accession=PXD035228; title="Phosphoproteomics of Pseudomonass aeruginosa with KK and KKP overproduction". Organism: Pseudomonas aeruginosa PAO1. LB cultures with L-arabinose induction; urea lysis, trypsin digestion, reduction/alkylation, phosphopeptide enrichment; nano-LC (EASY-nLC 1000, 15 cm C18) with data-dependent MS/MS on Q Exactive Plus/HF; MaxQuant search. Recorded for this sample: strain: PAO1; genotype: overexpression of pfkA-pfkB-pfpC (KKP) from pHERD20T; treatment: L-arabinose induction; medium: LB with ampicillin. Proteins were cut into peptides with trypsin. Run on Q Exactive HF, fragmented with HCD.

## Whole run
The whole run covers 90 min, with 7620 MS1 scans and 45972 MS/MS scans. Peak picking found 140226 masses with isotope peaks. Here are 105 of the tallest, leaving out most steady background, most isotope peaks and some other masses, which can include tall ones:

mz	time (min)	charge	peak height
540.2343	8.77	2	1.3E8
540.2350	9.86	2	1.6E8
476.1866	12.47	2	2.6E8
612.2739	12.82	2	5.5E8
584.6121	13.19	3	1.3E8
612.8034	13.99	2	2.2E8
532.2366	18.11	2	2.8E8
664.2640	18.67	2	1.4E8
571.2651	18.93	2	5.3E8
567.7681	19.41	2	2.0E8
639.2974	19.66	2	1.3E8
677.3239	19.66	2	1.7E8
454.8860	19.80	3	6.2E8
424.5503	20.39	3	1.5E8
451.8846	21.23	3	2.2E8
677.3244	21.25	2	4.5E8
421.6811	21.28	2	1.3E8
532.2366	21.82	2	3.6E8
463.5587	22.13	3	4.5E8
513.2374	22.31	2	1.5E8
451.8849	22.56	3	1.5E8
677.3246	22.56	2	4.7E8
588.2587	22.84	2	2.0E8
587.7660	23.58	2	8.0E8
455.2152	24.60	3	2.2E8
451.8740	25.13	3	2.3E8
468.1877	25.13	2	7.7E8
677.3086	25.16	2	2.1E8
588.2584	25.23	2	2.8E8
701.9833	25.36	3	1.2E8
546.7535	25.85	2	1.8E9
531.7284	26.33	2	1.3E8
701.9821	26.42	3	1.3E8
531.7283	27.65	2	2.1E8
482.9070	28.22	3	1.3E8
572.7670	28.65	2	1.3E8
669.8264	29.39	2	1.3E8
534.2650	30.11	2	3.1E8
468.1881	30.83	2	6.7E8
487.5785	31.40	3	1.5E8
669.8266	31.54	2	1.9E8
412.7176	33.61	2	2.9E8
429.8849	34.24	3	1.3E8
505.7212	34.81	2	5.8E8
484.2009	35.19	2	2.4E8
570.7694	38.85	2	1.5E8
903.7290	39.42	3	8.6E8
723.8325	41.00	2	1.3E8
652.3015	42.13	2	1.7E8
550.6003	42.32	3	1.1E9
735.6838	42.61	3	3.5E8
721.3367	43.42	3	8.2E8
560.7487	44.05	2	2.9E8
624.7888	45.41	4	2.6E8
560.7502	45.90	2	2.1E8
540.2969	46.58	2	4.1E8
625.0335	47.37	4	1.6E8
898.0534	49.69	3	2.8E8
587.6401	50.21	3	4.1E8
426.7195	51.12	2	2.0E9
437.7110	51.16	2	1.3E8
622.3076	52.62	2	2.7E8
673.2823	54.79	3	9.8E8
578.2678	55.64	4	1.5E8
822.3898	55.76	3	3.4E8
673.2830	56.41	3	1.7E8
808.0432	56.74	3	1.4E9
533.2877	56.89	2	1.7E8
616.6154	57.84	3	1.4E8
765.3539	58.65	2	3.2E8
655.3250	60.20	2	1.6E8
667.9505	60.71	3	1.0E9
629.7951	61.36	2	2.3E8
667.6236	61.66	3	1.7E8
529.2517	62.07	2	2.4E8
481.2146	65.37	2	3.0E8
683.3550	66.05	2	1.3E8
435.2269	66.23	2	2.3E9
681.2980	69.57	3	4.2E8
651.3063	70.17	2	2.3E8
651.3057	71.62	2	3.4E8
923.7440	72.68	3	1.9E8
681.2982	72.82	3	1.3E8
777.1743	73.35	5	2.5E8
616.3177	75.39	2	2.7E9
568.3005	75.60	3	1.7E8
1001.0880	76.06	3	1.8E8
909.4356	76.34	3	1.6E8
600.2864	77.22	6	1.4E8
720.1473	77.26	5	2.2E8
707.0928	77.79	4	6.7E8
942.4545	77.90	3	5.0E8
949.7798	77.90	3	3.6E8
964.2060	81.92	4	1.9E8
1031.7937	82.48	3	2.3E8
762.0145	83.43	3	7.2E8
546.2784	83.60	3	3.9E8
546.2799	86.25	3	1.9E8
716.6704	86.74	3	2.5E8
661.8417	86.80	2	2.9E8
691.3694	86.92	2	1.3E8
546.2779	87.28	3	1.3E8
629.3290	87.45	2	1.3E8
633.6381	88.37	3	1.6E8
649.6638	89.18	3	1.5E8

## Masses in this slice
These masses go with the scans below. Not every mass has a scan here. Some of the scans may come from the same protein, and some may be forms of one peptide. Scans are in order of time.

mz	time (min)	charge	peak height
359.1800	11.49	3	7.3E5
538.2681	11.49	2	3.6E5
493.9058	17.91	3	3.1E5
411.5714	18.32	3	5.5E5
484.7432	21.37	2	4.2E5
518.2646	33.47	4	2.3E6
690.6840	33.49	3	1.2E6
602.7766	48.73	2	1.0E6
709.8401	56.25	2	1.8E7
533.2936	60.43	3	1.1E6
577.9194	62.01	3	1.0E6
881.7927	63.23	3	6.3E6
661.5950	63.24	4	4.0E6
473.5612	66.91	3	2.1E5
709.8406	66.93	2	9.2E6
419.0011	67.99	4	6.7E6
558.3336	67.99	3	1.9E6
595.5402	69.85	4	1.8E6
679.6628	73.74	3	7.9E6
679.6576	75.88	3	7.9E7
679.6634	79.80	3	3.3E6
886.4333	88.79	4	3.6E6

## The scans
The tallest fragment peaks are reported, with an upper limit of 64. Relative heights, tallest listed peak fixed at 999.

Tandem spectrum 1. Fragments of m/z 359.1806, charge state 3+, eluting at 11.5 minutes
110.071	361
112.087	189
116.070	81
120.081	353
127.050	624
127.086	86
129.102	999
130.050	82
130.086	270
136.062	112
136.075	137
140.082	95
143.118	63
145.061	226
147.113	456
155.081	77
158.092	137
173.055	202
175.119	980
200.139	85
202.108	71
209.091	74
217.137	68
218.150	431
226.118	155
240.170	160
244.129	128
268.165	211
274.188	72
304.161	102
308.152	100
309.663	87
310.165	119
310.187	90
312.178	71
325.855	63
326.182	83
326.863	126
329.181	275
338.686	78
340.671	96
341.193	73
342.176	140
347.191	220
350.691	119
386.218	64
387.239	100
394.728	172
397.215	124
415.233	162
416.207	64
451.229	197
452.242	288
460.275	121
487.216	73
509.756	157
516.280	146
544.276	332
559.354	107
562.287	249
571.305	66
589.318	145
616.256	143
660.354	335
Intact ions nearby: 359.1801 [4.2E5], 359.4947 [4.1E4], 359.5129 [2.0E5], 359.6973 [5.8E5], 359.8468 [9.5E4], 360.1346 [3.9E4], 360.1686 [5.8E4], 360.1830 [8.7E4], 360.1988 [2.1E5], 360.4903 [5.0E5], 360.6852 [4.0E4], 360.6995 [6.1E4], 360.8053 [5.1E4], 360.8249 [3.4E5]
Peptide matches:
1) GDDKAEIEAK (99%)
Protein: Chaperone protein DnaK (dnaK, Q9HV43)
What each peak is: y1-H2O 129.102, y1-NH3 130.086, a2 145.061, y1 147.113, b2 173.055, y2-H2O 200.139, y2 218.150, y3-H2O 329.181, y3 347.191, y7-NH3++ 386.218, y7++ 394.728, y8++ 452.242, y4 460.275, b5 487.216, y9++ 509.756, y5-H2O 571.305, y5 589.318, b6 616.256, y6 660.354

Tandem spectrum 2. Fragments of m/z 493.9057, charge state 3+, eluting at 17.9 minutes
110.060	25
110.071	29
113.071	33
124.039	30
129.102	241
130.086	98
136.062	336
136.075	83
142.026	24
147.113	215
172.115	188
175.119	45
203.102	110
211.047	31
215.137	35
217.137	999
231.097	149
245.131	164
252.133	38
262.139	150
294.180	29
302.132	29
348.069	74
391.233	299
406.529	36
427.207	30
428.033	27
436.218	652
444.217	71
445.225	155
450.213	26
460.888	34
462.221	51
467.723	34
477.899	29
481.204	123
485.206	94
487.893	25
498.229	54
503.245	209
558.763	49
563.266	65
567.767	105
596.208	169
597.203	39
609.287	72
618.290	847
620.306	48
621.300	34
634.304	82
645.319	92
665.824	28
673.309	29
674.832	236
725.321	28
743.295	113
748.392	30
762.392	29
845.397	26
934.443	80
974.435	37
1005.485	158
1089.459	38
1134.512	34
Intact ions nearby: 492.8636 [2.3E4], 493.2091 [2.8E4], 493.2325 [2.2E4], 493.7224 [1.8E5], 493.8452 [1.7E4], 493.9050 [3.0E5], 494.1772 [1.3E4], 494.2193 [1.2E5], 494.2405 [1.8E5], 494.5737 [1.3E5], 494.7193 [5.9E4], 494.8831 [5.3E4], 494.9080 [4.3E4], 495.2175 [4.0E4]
Peptide matches:
1) MITEAGDKATAEDK (99%)
Protein: Chaperone protein DnaK (dnaK, Q9HV43)
What each peak is: y1-H2O 129.102, y1-NH3 130.086, y1 147.113, internal TE-CO 203.102, internal IT 215.137, a2 217.137, internal TE 231.097, b2 245.131, y2 262.139, internal TEA 302.132, b9-H2O++ 450.213, y4 462.221, y9++ 467.723, y10++ 503.245, y11-H2O++ 558.763, y5 563.266, y11++ 567.767, y12-H2O++ 609.287, y12++ 618.290, y6 634.304, y13-H2O++ 665.824, y13++ 674.832, y7 762.392, y9 934.443, y10 1005.485

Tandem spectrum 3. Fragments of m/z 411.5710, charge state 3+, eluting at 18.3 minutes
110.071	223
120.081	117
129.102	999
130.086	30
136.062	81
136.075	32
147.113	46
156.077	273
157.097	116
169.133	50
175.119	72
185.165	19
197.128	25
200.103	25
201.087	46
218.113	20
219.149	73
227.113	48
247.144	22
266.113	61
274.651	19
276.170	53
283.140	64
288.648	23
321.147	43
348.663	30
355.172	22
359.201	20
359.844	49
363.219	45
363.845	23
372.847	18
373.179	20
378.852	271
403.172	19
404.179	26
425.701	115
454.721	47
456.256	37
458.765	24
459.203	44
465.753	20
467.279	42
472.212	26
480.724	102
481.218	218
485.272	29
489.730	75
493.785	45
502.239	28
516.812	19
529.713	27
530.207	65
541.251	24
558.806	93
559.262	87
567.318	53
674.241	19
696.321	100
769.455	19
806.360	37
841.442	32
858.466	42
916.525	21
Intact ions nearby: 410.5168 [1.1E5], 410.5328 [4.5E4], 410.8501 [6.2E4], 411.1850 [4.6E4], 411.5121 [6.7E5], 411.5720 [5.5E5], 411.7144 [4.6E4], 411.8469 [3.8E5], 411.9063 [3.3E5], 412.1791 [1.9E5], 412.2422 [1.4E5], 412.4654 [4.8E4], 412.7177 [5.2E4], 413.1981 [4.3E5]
Peptide matches:
1) VFKSTQKPVQA (90%)
Protein: Large ribosomal subunit protein uL24 (rplX, Q9HWE6)
What each peak is: F immonium 120.081, y2-H2O 200.103, y2-NH3 201.087, y2 218.113, a2 219.149, b2 247.144, b8++ 458.765, y9-NH3++ 485.272, y9++ 493.785, y10-NH3++ 558.806, y10++ 567.318, y8-NH3 841.442, y8 858.466, b8 916.525

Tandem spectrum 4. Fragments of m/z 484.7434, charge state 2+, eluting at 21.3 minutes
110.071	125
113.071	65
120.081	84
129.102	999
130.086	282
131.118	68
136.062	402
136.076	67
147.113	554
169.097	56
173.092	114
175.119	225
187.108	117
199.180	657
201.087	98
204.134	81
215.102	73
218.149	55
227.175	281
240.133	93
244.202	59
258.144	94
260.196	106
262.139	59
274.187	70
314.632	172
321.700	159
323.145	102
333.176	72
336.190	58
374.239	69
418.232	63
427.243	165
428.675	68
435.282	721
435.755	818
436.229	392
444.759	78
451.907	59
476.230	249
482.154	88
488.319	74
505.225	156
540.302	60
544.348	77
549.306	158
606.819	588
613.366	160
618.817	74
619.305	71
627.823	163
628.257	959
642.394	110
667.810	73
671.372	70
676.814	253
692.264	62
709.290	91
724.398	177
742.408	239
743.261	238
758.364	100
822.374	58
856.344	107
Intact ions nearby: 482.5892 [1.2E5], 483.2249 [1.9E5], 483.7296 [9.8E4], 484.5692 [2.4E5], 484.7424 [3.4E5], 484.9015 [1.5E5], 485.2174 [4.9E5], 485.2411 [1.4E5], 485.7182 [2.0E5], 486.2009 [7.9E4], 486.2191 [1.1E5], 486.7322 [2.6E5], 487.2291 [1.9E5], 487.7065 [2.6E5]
Peptide matches:
1) KES(ph)GINLK (95%)
Protein: Chaperone protein DnaK (dnaK, Q9HV43)
What each peak is: y1-H2O 129.102, y1-NH3 130.086, y1 147.113, b2-H2O 240.133, b2 258.144, y2 260.196, y3 374.239, p-H3PO4++ 435.755, p-NH3++ 476.230, y5 544.348, y6-H3PO4 613.366, b6-NH3 692.264, b6 709.290, b7-H3PO4 724.398, y7-H3PO4 742.408, b7 822.374

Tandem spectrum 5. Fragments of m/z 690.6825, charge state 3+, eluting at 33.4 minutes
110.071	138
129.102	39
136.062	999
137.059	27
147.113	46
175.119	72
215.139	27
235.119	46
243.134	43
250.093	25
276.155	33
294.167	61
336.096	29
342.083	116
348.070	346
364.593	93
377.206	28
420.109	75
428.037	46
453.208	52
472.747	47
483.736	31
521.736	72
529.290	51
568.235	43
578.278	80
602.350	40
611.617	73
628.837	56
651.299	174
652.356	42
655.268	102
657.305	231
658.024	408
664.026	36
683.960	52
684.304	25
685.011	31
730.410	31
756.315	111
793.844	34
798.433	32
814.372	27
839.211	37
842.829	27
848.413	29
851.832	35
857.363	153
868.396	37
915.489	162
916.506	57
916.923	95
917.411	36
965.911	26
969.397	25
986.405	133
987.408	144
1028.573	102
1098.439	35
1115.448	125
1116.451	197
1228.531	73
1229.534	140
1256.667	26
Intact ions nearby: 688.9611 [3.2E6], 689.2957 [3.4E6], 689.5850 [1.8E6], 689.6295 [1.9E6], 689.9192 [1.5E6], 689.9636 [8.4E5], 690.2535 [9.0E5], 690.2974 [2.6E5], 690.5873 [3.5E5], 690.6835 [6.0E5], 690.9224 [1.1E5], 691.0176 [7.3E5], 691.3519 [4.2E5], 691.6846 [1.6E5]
Peptide matches:
1) RHT(ph)KPNPMLGQQGGIVEK (99%)
Protein: Large ribosomal subunit protein uL24 (rplX, Q9HWE6)
What each peak is: H immonium 110.071, y1-H2O 129.102, y1 147.113, y2 276.155, b2 294.167, b3-H3PO4 377.206, b8-H3PO4++ 472.747, b8++ 521.736, b9-H3PO4++ 529.290, b9++ 578.278, y6 602.350, y12++ 628.837, p-H3PO4+++ 658.024, p-NH3+++ 685.011, y7 730.410, y15++ 798.433, b6 814.372, b15++ 848.413, y9 915.489, y10 1028.573, y12 1256.667

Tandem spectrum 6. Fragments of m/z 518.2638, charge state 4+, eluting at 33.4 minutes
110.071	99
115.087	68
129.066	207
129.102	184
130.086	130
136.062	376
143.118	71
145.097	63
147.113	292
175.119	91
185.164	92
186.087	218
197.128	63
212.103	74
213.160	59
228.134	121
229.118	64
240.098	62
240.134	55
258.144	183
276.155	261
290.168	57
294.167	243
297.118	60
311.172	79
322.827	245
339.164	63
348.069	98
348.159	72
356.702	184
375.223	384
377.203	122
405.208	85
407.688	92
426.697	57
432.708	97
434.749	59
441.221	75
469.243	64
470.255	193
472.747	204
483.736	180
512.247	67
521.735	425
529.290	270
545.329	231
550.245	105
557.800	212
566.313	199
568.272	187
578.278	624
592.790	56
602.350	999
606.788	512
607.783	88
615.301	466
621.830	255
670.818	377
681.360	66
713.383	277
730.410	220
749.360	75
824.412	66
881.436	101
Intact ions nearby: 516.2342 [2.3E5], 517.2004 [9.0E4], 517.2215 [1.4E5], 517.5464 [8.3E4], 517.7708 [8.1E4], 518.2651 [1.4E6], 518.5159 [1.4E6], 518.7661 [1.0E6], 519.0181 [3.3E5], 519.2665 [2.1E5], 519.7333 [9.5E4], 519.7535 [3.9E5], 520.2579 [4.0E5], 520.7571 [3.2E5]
Same neutral mass as scan 5, in a different charge state and at about the same time. Shared peaks include scan 5's b2, b8++, b9++, y1, y2, y6 and y7.
Peptide matches:
1) RHT(ph)KPNPMLGQQGGIVEK (99%)
Protein: Large ribosomal subunit protein uL24 (rplX, Q9HWE6)
What each peak is: H immonium 110.071, y1-H2O 129.102, y1-NH3 130.086, y1 147.113, internal IV-CO 185.164, internal GQ 186.087, internal PN 212.103, internal IV 213.160, internal GGI 228.134, internal VE 229.118, y2-H2O 258.144, y2 276.155, b2 294.167, b8+++ 348.159, y7-H2O++ 356.702, y3 375.223, b3-H3PO4 377.203, b6++ 407.688, b8-H3PO4++ 472.747, b8++ 521.735, b9-H3PO4++ 529.290, y5 545.329, b10-H3PO4++ 557.800, b9++ 578.278, y6 602.350, b10++ 606.788, b11-H3PO4++ 621.830, b11++ 670.818, y7-NH3 713.383, y7 730.410

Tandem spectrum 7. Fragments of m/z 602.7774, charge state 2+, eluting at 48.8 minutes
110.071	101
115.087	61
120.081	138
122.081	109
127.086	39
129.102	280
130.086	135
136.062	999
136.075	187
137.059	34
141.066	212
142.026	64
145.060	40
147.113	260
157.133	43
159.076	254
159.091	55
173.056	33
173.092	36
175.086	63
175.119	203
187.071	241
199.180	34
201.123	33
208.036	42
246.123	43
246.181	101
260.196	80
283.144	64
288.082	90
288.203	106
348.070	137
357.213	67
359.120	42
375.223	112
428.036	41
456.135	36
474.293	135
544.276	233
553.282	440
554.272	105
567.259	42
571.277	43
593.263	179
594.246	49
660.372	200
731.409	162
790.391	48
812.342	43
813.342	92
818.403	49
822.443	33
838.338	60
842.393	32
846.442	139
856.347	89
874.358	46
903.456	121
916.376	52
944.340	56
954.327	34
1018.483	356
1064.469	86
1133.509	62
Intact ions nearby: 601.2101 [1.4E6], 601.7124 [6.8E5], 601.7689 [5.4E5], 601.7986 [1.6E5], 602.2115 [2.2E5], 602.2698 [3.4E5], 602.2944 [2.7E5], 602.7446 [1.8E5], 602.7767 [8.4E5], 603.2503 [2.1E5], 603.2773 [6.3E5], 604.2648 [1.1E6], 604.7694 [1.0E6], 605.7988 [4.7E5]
Peptide matches:
1) ADN(deam)GDAWVEVK (99%)
Protein: Chaperone protein DnaK (dnaK, Q9HV43)
What each peak is: y1-H2O 129.102, y1-NH3 130.086, y1 147.113, a2 159.076, W immonium 159.091, b2 187.071, y2 246.181, internal DN(deam)G 288.082, y3-H2O 357.213, b4 359.120, y3 375.223, b5-H2O 456.135, y4 474.293, y10++ 567.259, y5 660.372, y6 731.409, y7 846.442, y8 903.456, y9 1018.483, y10 1133.509

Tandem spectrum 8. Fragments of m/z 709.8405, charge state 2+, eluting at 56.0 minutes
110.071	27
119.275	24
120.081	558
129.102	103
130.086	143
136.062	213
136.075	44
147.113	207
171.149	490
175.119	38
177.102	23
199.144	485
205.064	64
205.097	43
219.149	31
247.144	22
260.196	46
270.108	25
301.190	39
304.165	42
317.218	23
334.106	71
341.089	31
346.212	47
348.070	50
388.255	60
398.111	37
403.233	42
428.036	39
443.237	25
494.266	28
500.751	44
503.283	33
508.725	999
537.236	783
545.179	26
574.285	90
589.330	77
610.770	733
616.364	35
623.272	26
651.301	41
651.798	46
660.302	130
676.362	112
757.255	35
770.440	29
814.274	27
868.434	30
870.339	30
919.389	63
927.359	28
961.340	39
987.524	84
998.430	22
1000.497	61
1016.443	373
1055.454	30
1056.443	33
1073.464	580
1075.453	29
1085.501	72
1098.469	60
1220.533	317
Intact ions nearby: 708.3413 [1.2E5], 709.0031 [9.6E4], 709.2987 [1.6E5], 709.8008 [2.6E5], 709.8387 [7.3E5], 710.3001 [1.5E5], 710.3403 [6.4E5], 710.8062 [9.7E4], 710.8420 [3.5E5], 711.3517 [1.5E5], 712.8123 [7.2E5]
Peptide matches:
1) VVFGPY(ph)SGSNAIK (99%)
Protein: Co-chaperonin GroES (groES, P30720)
What each peak is: F immonium 120.081, y1-H2O 129.102, y1-NH3 130.086, Y immonium 136.075, y1 147.113, a2 171.149, internal FG-CO 177.102, b2 199.144, internal FG 205.097, internal VF-CO 219.149, internal VF 247.144, y2 260.196, internal VFG 304.165, internal PY(ph) 341.089, b3 346.212, internal GPY(ph) 398.111, b4 403.233, y9++ 508.725, y10++ 537.236, internal FGPY(ph) 545.179, y6 589.330, y11++ 610.770, y12-H2O++ 651.301, y12-H2O++ iso1 651.798, y12++ 660.302, y7 676.362, y8 919.389, y9-H2O 998.430, y9 1016.443, y10-H2O 1055.454, y10-NH3 1056.443, y10 1073.464, y11 1220.533

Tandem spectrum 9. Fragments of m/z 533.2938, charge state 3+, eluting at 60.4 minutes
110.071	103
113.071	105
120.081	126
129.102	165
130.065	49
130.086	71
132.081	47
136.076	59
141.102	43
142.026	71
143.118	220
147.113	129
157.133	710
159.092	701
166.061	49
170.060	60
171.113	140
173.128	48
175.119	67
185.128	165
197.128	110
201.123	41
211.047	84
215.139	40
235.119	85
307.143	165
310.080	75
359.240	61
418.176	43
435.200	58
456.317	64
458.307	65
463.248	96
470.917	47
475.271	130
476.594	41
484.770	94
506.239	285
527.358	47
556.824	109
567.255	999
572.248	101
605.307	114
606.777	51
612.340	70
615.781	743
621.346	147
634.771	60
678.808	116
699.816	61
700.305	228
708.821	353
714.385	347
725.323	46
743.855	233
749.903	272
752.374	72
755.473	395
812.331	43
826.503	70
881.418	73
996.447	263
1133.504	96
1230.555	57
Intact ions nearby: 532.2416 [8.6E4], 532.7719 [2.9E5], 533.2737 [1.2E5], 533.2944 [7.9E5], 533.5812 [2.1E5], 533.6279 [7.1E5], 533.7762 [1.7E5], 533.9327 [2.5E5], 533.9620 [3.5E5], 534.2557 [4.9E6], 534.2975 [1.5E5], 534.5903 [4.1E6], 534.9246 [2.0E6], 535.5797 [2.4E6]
Peptide matches:
1) VAWENDKPTVVALR (99%)
Protein: DNA-directed RNA polymerase subunit omega (rpoZ, Q9HTM1)
What each peak is: a2 143.118, W immonium 159.092, b2 171.113, y1 175.119, y3 359.240, y4 458.307, y12+++ 476.594, y10++ 556.824, y11-H2O++ 612.340, y11++ 621.346, y12++ 714.385, y13++ 749.903, y7 755.473

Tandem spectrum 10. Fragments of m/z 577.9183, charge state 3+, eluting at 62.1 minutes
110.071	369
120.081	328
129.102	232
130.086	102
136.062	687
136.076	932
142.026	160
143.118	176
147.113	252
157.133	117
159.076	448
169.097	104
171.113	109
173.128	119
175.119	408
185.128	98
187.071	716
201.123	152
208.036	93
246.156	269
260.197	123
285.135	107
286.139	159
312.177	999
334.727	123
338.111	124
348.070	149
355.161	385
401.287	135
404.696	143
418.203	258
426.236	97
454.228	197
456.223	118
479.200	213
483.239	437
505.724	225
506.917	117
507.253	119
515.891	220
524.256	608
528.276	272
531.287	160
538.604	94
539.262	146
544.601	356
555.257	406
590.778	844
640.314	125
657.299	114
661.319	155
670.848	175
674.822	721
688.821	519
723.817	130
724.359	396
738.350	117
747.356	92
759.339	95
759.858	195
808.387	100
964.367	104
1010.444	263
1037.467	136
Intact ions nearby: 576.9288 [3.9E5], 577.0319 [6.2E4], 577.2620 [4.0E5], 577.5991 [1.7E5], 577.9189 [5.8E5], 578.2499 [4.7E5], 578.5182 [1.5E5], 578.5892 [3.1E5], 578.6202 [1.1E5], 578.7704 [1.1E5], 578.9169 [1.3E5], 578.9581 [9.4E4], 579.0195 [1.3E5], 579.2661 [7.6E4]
Peptide matches:
1) DAVS(ph)VAVSDFHPDHR (99%)
Protein: Adenosylmethionine-8-amino-7-oxononanoate aminotransferase (bioA, Q9I693)
What each peak is: H immonium 110.071, F immonium 120.081, internal AV-CO 143.118, a2 159.076, internal AV 171.113, y1 175.119, b2 187.071, internal FH 285.135, b3 286.139, y2 312.177, internal AVS(ph) 338.111, b4-H3PO4 355.161, y6++ 404.696, b5-H3PO4 454.228, y8++ 505.724, y4 524.256, y9++ 555.257, y10++ 590.778, y11++ 640.314, y5 661.319, y12-H3PO4++ 674.822, y12++ 723.817, y13-H3PO4++ 724.359, y6 808.387, y8 1010.444

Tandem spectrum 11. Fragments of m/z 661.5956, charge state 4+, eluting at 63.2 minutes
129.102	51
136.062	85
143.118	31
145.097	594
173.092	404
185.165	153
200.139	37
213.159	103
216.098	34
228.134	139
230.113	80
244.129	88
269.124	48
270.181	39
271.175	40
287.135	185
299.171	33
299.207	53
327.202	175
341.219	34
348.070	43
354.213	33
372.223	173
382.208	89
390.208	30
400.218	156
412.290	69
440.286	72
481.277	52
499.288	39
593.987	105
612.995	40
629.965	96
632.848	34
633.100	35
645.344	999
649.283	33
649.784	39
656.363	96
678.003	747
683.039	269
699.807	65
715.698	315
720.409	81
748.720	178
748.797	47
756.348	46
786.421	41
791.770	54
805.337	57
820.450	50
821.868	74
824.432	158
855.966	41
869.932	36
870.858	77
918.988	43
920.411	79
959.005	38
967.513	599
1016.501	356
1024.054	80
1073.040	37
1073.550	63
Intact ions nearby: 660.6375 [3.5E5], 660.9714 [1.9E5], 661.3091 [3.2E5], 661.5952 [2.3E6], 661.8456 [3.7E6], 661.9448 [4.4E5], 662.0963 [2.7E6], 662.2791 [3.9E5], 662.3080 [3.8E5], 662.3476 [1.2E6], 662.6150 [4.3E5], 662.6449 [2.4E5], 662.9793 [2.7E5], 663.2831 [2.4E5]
Peptide matches:
1) TAGGIVLPGS(ph)AAEKPNRGEVVAVGTGR (90%)
Protein: Co-chaperonin GroES (groES, P30720)
What each peak is: a2 145.097, b2 173.092, internal IV-CO 185.165, internal IV 213.159, internal GTG 216.098, internal GGI 228.134, b3 230.113, b4-H2O 269.124, internal GIV 270.181, b4 287.135, internal AGGI 299.171, internal GGIV 327.202, a5 372.223, b5-H2O 382.208, y4 390.208, b5 400.218, b6-H2O 481.277, b6 499.288, y13++ 656.363, y20+++ 678.003, y21+++ 715.698, y14++ 720.409, y22+++ 748.720, y23+++ 786.421, y16++ 820.450, y25+++ 824.432, y17++ 855.966, b18-H2O++ 869.932, y19-H3PO4++ 918.988, y20-H3PO4++ 967.513, y20++ 1016.501, y21-H3PO4++ 1024.054, y21++ 1073.040, y21++ iso1 1073.550

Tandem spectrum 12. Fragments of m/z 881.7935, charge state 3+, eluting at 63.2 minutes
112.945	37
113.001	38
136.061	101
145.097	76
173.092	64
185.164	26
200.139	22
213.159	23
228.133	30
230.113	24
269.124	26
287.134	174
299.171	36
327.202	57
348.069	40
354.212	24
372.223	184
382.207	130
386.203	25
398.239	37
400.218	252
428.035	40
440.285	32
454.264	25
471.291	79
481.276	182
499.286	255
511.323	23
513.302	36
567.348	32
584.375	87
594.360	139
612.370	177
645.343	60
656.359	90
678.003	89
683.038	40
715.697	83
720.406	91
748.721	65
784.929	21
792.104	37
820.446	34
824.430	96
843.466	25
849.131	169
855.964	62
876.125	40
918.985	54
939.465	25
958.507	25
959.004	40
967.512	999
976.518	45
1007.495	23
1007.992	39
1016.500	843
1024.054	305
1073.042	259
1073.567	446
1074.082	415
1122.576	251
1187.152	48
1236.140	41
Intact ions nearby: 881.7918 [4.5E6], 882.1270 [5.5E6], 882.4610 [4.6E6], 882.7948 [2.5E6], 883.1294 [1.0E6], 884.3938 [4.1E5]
The same neutral mass as scan 11, in a different charge state and at about the same time. Recurring here: that scan's b6, y13++, y14++, y16++, y17++, y20++, y21++ and y25+++.
Peptide matches:
1) TAGGIVLPGS(ph)AAEKPNRGEVVAVGTGR (99%)
Protein: Co-chaperonin GroES (groES, P30720)
What each peak is: a2 145.097, b2 173.092, internal IV-CO 185.164, internal IV 213.159, internal GGI 228.133, b3 230.113, b4-H2O 269.124, b4 287.134, internal AGGI 299.171, internal GGIV 327.202, a5 372.223, b5-H2O 382.207, b5 400.218, a6 471.291, b6-H2O 481.276, b6 499.286, a7 584.375, b7-H2O 594.360, b7 612.370, y13++ 656.359, y14++ 720.406, y15++ 784.929, y16++ 820.446, y25+++ 824.430, p-H3PO4+++ 849.131, y17++ 855.964, y19-H3PO4++ 918.985, y18++ 939.465, y20-H3PO4++ 967.512, y20-H2O++ 1007.495, y20-NH3++ 1007.992, y20++ 1016.500, y21-H3PO4++ 1024.054, y21++ 1073.042, y22++ 1122.576, y25-H3PO4++ 1187.152, y25++ 1236.140

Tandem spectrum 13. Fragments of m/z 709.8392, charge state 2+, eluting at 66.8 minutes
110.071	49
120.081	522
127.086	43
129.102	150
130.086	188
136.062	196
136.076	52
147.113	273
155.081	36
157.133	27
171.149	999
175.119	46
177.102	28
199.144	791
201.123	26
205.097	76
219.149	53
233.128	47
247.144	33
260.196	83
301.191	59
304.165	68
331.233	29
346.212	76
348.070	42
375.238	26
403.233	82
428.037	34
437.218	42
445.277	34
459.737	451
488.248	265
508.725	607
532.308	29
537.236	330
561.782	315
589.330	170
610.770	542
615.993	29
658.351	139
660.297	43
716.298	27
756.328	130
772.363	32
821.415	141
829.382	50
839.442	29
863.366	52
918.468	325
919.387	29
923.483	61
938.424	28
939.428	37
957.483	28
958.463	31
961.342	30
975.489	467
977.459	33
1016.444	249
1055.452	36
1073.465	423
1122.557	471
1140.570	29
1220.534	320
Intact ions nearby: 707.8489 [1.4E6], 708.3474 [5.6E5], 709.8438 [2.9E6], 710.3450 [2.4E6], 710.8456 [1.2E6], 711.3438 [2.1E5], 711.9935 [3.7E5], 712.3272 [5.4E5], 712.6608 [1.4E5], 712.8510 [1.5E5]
Same precursor as scan 8, but 11 min later. A modification may sit on another residue here, which would move the fragments between the two sites. Recurring here: scan 8's y6, y8, y9, y9++, y10, y10++, y11 and y11++.
Peptide matches:
1) VVFGPYS(ph)GSNAIK (99%)
Protein: Co-chaperonin GroES (groES, P30720)
What each peak is: F immonium 120.081, internal GP-CO 127.086, y1-H2O 129.102, y1-NH3 130.086, Y immonium 136.076, y1 147.113, internal GP 155.081, a2 171.149, internal FG-CO 177.102, b2 199.144, internal FG 205.097, internal VF-CO 219.149, internal VF 247.144, y2 260.196, internal VFG 304.165, y3 331.233, b3 346.212, a4 375.238, b4 403.233, y4 445.277, y9-H3PO4++ 459.737, y10-H3PO4++ 488.248, y9++ 508.725, y5 532.308, y10++ 537.236, y11-H3PO4++ 561.782, y6 589.330, y11++ 610.770, y7-H3PO4 658.351, y7 756.328, y8-H3PO4 821.415, y9-H3PO4 918.468, y8 919.387, y10-H3PO4 975.489, y9 1016.444, y10-H2O 1055.452, y10 1073.465, y11-H3PO4 1122.557, y11 1220.534

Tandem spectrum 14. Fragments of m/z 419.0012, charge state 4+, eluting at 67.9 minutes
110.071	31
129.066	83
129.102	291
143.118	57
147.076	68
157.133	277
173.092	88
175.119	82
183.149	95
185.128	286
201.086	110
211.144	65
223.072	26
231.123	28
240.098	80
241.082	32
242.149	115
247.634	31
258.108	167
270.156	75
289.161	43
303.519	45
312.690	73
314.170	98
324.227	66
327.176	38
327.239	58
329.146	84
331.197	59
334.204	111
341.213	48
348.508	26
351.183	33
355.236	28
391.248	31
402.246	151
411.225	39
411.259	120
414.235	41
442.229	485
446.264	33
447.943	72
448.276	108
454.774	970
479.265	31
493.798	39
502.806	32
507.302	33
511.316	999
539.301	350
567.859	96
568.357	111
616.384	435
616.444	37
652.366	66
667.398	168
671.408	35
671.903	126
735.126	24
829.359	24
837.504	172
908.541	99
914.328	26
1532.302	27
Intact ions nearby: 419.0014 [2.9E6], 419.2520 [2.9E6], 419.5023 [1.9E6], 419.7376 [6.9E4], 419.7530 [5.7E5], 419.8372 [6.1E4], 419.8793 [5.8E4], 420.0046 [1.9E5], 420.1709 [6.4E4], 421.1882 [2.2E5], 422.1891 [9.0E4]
Peptide matches:
1) LAEQPLLAGLKHLNR (99%)
Protein: Aminodeoxychorismate lyase (pabC, Q9HZN6)
What each peak is: H immonium 110.071, internal AG 129.066, a2 157.133, internal AE-CO 173.092, y1 175.119, internal PL-CO 183.149, b2 185.128, internal AE 201.086, internal PL 211.144, internal EQ-H2O 240.098, internal LAG 242.149, internal EQ 258.108, y4++ 270.156, y2 289.161, y8+++ 303.519, b3 314.170, internal PLL 324.227, internal AEQ 329.146, y5++ 334.204, y9+++ 341.213, internal LLAG 355.236, y3 402.246, y11+++ 411.259, a4 414.235, b4 442.229, y8-NH3++ 446.264, y8++ 454.774, y9-NH3++ 502.806, y9++ 511.316, y4 539.301, y11++ 616.384, b6 652.366, y5 667.398, y12-NH3++ 671.903, y7 837.504, y8 908.541

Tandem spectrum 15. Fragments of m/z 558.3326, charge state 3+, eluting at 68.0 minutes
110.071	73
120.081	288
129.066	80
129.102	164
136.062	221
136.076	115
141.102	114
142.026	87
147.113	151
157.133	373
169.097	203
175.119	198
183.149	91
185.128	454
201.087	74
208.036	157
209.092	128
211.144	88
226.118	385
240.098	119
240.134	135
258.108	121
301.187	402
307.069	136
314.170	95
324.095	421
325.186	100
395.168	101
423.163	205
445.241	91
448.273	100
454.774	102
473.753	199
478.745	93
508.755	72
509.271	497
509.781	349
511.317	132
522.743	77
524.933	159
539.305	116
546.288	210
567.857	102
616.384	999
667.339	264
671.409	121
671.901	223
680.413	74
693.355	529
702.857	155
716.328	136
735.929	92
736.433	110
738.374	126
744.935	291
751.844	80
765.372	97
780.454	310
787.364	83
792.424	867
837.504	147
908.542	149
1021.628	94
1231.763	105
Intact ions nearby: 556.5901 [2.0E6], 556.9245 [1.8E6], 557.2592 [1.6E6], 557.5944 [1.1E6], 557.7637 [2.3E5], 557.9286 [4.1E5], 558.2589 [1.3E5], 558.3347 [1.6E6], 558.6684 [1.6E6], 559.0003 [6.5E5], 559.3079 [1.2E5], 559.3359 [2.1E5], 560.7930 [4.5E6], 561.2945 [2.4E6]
Same neutral mass as scan 14, at another charge and at about the same time. Shared peaks include that scan's b3, y1, y4, y7, y8, y8++, y9++ and y11++.
Peptide matches:
1) LAEQPLLAGLKHLNR (99%)
Protein: Aminodeoxychorismate lyase (pabC, Q9HZN6)
What each peak is: H immonium 110.071, a2 157.133, y1 175.119, b2 185.128, b3 314.170, y8++ 454.774, y9++ 511.317, y4 539.305, y11++ 616.384, y12-NH3++ 671.901, y12++ 680.413, y13-H2O++ 735.929, y13-H2O++ iso1 736.433, y13++ 744.935, y14++ 780.454, y7 837.504, y8 908.542, y9 1021.628, y11 1231.763

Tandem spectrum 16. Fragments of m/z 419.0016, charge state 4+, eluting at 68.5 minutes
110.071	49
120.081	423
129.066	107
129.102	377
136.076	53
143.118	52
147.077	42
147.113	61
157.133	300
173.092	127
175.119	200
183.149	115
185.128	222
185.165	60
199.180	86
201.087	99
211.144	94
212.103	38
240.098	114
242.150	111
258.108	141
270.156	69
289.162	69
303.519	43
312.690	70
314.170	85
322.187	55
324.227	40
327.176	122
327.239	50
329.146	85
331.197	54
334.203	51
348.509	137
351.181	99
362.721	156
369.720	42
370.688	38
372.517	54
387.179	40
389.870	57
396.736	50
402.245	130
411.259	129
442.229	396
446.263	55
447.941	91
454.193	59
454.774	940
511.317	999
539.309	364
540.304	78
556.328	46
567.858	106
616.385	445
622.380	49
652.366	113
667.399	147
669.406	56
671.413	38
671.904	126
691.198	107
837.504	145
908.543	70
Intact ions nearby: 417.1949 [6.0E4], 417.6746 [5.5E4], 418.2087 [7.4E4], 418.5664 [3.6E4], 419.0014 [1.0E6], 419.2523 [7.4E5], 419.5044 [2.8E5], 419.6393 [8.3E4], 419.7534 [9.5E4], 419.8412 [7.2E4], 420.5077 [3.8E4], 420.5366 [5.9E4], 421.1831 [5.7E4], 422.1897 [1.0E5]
The same neutral mass as scan 15, in a different charge state and at about the same time. Recurring here: that scan's b3, y1, y4, y7, y8, y8++, y9++ and y11++.
Peptide matches:
1) LAEQPLLAGLKHLNR (99%)
Protein: Aminodeoxychorismate lyase (pabC, Q9HZN6)
What each peak is: H immonium 110.071, internal AG 129.066, a2 157.133, internal AE-CO 173.092, y1 175.119, internal PL-CO 183.149, b2 185.128, internal AE 201.087, internal PL 211.144, internal EQ-H2O 240.098, internal LAG 242.150, internal EQ 258.108, y4++ 270.156, y2 289.162, y8+++ 303.519, b3 314.170, internal PLL 324.227, internal AEQ 329.146, y5++ 334.203, y3 402.245, y11+++ 411.259, b4 442.229, y8-NH3++ 446.263, y8++ 454.774, y9++ 511.317, y4 539.309, y11++ 616.385, b6 652.366, y5 667.399, y12-NH3++ 671.904, y7 837.504, y8 908.543

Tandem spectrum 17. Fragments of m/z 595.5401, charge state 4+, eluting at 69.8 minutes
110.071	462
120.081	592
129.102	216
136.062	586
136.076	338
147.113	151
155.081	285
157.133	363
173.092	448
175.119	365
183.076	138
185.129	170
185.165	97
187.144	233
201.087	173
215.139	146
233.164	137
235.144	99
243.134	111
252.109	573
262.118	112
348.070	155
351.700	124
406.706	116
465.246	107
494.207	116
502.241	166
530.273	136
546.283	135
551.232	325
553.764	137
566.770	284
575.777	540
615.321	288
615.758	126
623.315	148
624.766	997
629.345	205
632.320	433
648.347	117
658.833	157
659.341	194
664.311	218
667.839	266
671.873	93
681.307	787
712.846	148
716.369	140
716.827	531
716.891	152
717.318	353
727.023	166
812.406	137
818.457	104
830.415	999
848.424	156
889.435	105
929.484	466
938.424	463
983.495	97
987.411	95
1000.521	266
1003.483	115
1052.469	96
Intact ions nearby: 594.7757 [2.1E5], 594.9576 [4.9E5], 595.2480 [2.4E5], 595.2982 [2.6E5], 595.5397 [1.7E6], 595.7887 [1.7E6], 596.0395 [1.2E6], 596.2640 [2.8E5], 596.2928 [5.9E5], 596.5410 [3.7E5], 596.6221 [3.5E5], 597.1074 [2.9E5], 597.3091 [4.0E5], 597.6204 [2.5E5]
Peptide matches:
1) EAPLHVSNVAIFNTET(ph)SKADR (55%)
2) EAPLHVSNVAIFNTETS(ph)KADR (25%)
3) EAPLHVSNVAIFNT(ph)ETSKADR (10%)
Same sequence; the site is what is uncertain.
Protein: Large ribosomal subunit protein uL24 (rplX, Q9HWE6)
What each peak is for the leading candidate: H immonium 110.071, F immonium 120.081, internal AI-CO 157.133, a2 173.092, y1 175.119, b2-H2O 183.076, internal AI 185.129, b2 201.087, internal FN 262.118, b9-H2O++ 465.246, y8++ 494.207, y9-H3PO4++ 502.241, b5-H2O 530.273, y9++ 551.232, y10-H3PO4++ 575.777, y10-H2O++ 615.758, y10++ 624.766, b6-H2O 629.345, y11-H3PO4++ 632.320, internal PLHVSN 648.347, y6-H3PO4 659.341, y12-H3PO4++ 667.839, y11++ 681.307, b7-H2O 716.369, y12++ 716.827, y19+++ 727.023, b8-H2O 830.415, b8 848.424, y8-H3PO4 889.435, b9-H2O 929.484, y8 987.411, b10-H2O 1000.521, y9-H3PO4 1003.483

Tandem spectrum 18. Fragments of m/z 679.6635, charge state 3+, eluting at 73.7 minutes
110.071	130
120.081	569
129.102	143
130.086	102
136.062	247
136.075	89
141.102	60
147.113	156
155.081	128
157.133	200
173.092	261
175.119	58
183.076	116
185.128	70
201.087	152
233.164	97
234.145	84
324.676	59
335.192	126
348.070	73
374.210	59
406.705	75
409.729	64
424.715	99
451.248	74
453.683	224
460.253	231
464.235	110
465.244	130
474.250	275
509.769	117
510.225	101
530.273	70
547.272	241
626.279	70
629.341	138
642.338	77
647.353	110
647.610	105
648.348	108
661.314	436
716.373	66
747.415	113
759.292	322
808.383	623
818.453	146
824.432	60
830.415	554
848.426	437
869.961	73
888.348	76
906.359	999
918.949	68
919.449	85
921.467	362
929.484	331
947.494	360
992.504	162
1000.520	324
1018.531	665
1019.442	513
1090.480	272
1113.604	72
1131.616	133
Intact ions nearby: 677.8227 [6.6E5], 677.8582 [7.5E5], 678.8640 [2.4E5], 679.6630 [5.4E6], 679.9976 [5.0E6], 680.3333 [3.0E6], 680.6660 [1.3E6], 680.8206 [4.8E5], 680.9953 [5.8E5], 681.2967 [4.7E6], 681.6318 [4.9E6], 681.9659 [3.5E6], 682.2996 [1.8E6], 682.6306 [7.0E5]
Peptide matches:
1) EAPLHVSNVAIFNT(ph)ETSK (99%)
Protein: Large ribosomal subunit protein uL24 (rplX, Q9HWE6)
What each peak is: H immonium 110.071, F immonium 120.081, y1-H2O 129.102, y1-NH3 130.086, y1 147.113, internal AI-CO 157.133, a2 173.092, b2-H2O 183.076, internal AI 185.128, b2 201.087, y2 234.145, y3 335.192, b8++ 424.715, y7++ 453.683, y4 464.235, b9-H2O++ 465.244, b9++ 474.250, b10++ 509.769, y8++ 510.225, b5-H2O 530.273, y5-H3PO4 547.272, b6-H2O 629.341, b6 647.353, internal PLHVSN 648.348, y6-H3PO4 661.314, b7-H2O 716.373, y6 759.292, y7-H3PO4 808.383, b8-H2O 830.415, b8 848.426, y16-H3PO4++ 869.961, y7-H2O 888.348, y7 906.359, y16++ 918.949, y16++ iso1 919.449, y8-H3PO4 921.467, b9-H2O 929.484, b9 947.494, y9-H3PO4 992.504, b10-H2O 1000.520, b10 1018.531, y8 1019.442, y9 1090.480, b11-H2O 1113.604, b11 1131.616

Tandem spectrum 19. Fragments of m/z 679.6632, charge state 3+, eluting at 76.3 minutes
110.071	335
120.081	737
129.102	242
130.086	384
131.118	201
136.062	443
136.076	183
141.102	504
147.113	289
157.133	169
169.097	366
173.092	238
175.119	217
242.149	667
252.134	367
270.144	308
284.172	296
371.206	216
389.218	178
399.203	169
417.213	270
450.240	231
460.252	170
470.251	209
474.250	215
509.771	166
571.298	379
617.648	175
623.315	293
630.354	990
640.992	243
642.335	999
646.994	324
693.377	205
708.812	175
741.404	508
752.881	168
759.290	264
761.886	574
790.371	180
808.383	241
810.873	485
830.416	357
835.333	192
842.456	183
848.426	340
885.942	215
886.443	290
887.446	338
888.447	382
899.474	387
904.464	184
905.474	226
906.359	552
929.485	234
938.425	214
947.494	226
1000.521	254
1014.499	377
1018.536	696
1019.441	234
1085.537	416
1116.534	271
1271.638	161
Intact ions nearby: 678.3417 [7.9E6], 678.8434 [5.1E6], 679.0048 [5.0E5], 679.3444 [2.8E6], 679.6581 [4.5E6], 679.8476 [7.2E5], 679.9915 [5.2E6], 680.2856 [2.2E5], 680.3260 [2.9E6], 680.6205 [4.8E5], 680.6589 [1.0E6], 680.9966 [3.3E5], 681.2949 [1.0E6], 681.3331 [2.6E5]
Peptide matches:
1) EAPLHVSNVAIFNT(ph)ETSK (40%)
2) EAPLHVSNVAIFNTET(ph)SK (35%)
3) EAPLHVSNVAIFNTETS(ph)K (15%)
Same sequence; the site is what is uncertain.
Protein: Large ribosomal subunit protein uL24 (rplX, Q9HWE6)
What each peak is for the leading candidate: H immonium 110.071, F immonium 120.081, y1-H2O 129.102, y1-NH3 130.086, y1 147.113, a2 173.092, a3 270.144, b9++ 474.250, b10++ 509.771, y6 759.290, y7-H3PO4 808.383, b8-H2O 830.416, b8 848.426, y17-H3PO4++ 905.474, y7 906.359, b9-H2O 929.485, b9 947.494, b10-H2O 1000.521, b10 1018.536, y8 1019.441

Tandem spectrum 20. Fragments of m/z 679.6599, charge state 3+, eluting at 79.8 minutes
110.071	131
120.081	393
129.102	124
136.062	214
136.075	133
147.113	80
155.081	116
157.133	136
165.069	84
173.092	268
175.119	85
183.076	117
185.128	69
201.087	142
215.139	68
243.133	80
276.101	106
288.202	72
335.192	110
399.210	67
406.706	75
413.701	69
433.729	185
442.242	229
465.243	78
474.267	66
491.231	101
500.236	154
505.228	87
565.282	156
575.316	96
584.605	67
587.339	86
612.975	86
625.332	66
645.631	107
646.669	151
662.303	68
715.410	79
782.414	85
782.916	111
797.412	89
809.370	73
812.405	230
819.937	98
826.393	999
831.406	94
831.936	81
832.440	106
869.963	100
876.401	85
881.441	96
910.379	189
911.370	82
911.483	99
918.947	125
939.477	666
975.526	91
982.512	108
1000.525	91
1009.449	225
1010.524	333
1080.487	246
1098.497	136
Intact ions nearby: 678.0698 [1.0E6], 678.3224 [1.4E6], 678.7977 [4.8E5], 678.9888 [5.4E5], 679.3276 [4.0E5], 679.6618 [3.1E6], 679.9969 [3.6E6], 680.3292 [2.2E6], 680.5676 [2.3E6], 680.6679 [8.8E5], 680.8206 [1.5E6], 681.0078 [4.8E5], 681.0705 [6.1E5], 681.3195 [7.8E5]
The same precursor as scan 18, but 6 min later. A modification may sit on another residue here, which would move the fragments between the two sites. Recurring here: that scan's b2, y1, y3 and y16++.
Peptide matches:
1) EAPLHVS(ph)NVAIFNTETSK (90%)
Protein: Large ribosomal subunit protein uL24 (rplX, Q9HWE6)
What each peak is: H immonium 110.071, F immonium 120.081, y1-H2O 129.102, y1 147.113, internal AI-CO 157.133, a2 173.092, b2-H2O 183.076, internal AI 185.128, b2 201.087, y3 335.192, y7++ 413.701, b9-H3PO4++ 465.243, b9-H2O++ 505.228, y5 565.282, y6-NH3 662.303, y7-NH3 809.370, y7 826.393, y16-H3PO4++ 869.963, b8-H2O 910.379, b8-NH3 911.370, y16++ 918.947, y8 939.477, b10-H3PO4 1000.525, b9-H2O 1009.449, b10-H2O 1080.487, b10 1098.497

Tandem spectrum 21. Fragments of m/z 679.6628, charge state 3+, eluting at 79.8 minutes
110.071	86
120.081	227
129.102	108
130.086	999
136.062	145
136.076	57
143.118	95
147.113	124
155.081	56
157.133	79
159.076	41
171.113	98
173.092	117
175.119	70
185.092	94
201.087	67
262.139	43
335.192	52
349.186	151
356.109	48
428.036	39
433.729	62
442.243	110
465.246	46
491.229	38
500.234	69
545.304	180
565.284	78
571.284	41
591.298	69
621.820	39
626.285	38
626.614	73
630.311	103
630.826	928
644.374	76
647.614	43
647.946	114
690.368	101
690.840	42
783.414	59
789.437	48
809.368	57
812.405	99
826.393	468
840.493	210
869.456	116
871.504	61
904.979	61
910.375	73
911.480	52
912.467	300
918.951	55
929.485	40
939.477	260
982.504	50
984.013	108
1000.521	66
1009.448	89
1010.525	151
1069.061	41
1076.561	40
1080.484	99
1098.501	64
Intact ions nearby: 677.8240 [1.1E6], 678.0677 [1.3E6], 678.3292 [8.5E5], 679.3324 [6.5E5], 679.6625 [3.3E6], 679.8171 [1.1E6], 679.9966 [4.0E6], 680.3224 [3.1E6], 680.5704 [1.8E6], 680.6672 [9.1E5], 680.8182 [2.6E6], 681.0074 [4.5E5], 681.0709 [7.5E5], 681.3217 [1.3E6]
The same precursor as scan 18, but 6 min later. A modification may sit on another residue here, which would move the fragments between the two sites. Recurring here: that scan's b2, y1, y3 and y16++.
Peptide matches:
1) EAPLHVS(ph)NVAIFNTETSK (90%)
Protein: Large ribosomal subunit protein uL24 (rplX, Q9HWE6)
What each peak is: H immonium 110.071, F immonium 120.081, y1-H2O 129.102, y1-NH3 130.086, internal VA-CO 143.118, y1 147.113, internal VA 171.113, a2 173.092, b2 201.087, y3 335.192, b9-H3PO4++ 465.246, y5 565.284, y7-NH3 809.368, y7 826.393, b8-H2O 910.375, y16++ 918.951, b9-H3PO4 929.485, y8 939.477, b10-H3PO4 1000.521, b9-H2O 1009.448, b10-H2O 1080.484, b10 1098.501

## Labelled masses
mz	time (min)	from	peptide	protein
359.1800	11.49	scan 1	GDDKAEIEAK	dnaK
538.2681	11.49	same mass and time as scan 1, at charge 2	GDDKAEIEAK	dnaK
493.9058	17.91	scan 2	MITEAGDKATAEDK	dnaK
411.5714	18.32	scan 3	VFKSTQKPVQA	rplX
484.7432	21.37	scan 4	KES(ph)GINLK	dnaK
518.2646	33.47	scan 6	RHT(ph)KPNPMLGQQGGIVEK	rplX
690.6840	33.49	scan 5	RHT(ph)KPNPMLGQQGGIVEK	rplX
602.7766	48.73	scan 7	ADN(deam)GDAWVEVK	dnaK
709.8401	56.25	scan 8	VVFGPY(ph)SGSNAIK	groES
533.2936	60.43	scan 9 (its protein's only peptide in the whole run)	VAWENDKPTVVALR	rpoZ (rests on one peptide)
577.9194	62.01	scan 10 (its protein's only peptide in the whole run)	DAVS(ph)VAVSDFHPDHR	bioA (rests on one peptide)
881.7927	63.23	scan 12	TAGGIVLPGS(ph)AAEKPNRGEVVAVGTGR	groES
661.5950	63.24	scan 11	TAGGIVLPGS(ph)AAEKPNRGEVVAVGTGR	groES
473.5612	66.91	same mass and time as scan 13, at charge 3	VVFGPYS(ph)GSNAIK	groES
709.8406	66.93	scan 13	VVFGPYS(ph)GSNAIK	groES
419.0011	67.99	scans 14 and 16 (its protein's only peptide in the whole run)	LAEQPLLAGLKHLNR	pabC (rests on one peptide)
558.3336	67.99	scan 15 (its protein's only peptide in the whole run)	LAEQPLLAGLKHLNR	pabC (rests on one peptide)
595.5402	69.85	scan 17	EAPLHVSNVAIFNTET(ph)SKADR (site uncertain)	rplX
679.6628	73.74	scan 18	EAPLHVSNVAIFNT(ph)ETSK	rplX
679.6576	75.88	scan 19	EAPLHVSNVAIFNT(ph)ETSK (site uncertain)	rplX
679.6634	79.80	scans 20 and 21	EAPLHVS(ph)NVAIFNTETSK	rplX
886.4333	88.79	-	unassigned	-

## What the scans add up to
- Scans 1, 2, 4 and 7: 4 peptides of Chaperone protein DnaK (dnaK, Q9HV43). These scans cover residues 96-106, 246-253, 549-562 and 578-587 of its 637 residues.
- Scans 3, 5, 6, 17, 18, 19, 20 and 21: 4 peptides of Large ribosomal subunit protein uL24 (rplX, Q9HWE6). These scans cover residues 43-81 and 94-104 of its 104 residues.
- Scans 8, 11, 12 and 13: 2 peptides of Co-chaperonin GroES (groES, P30720). These scans cover residues 21-47 and 65-77 of its 97 residues.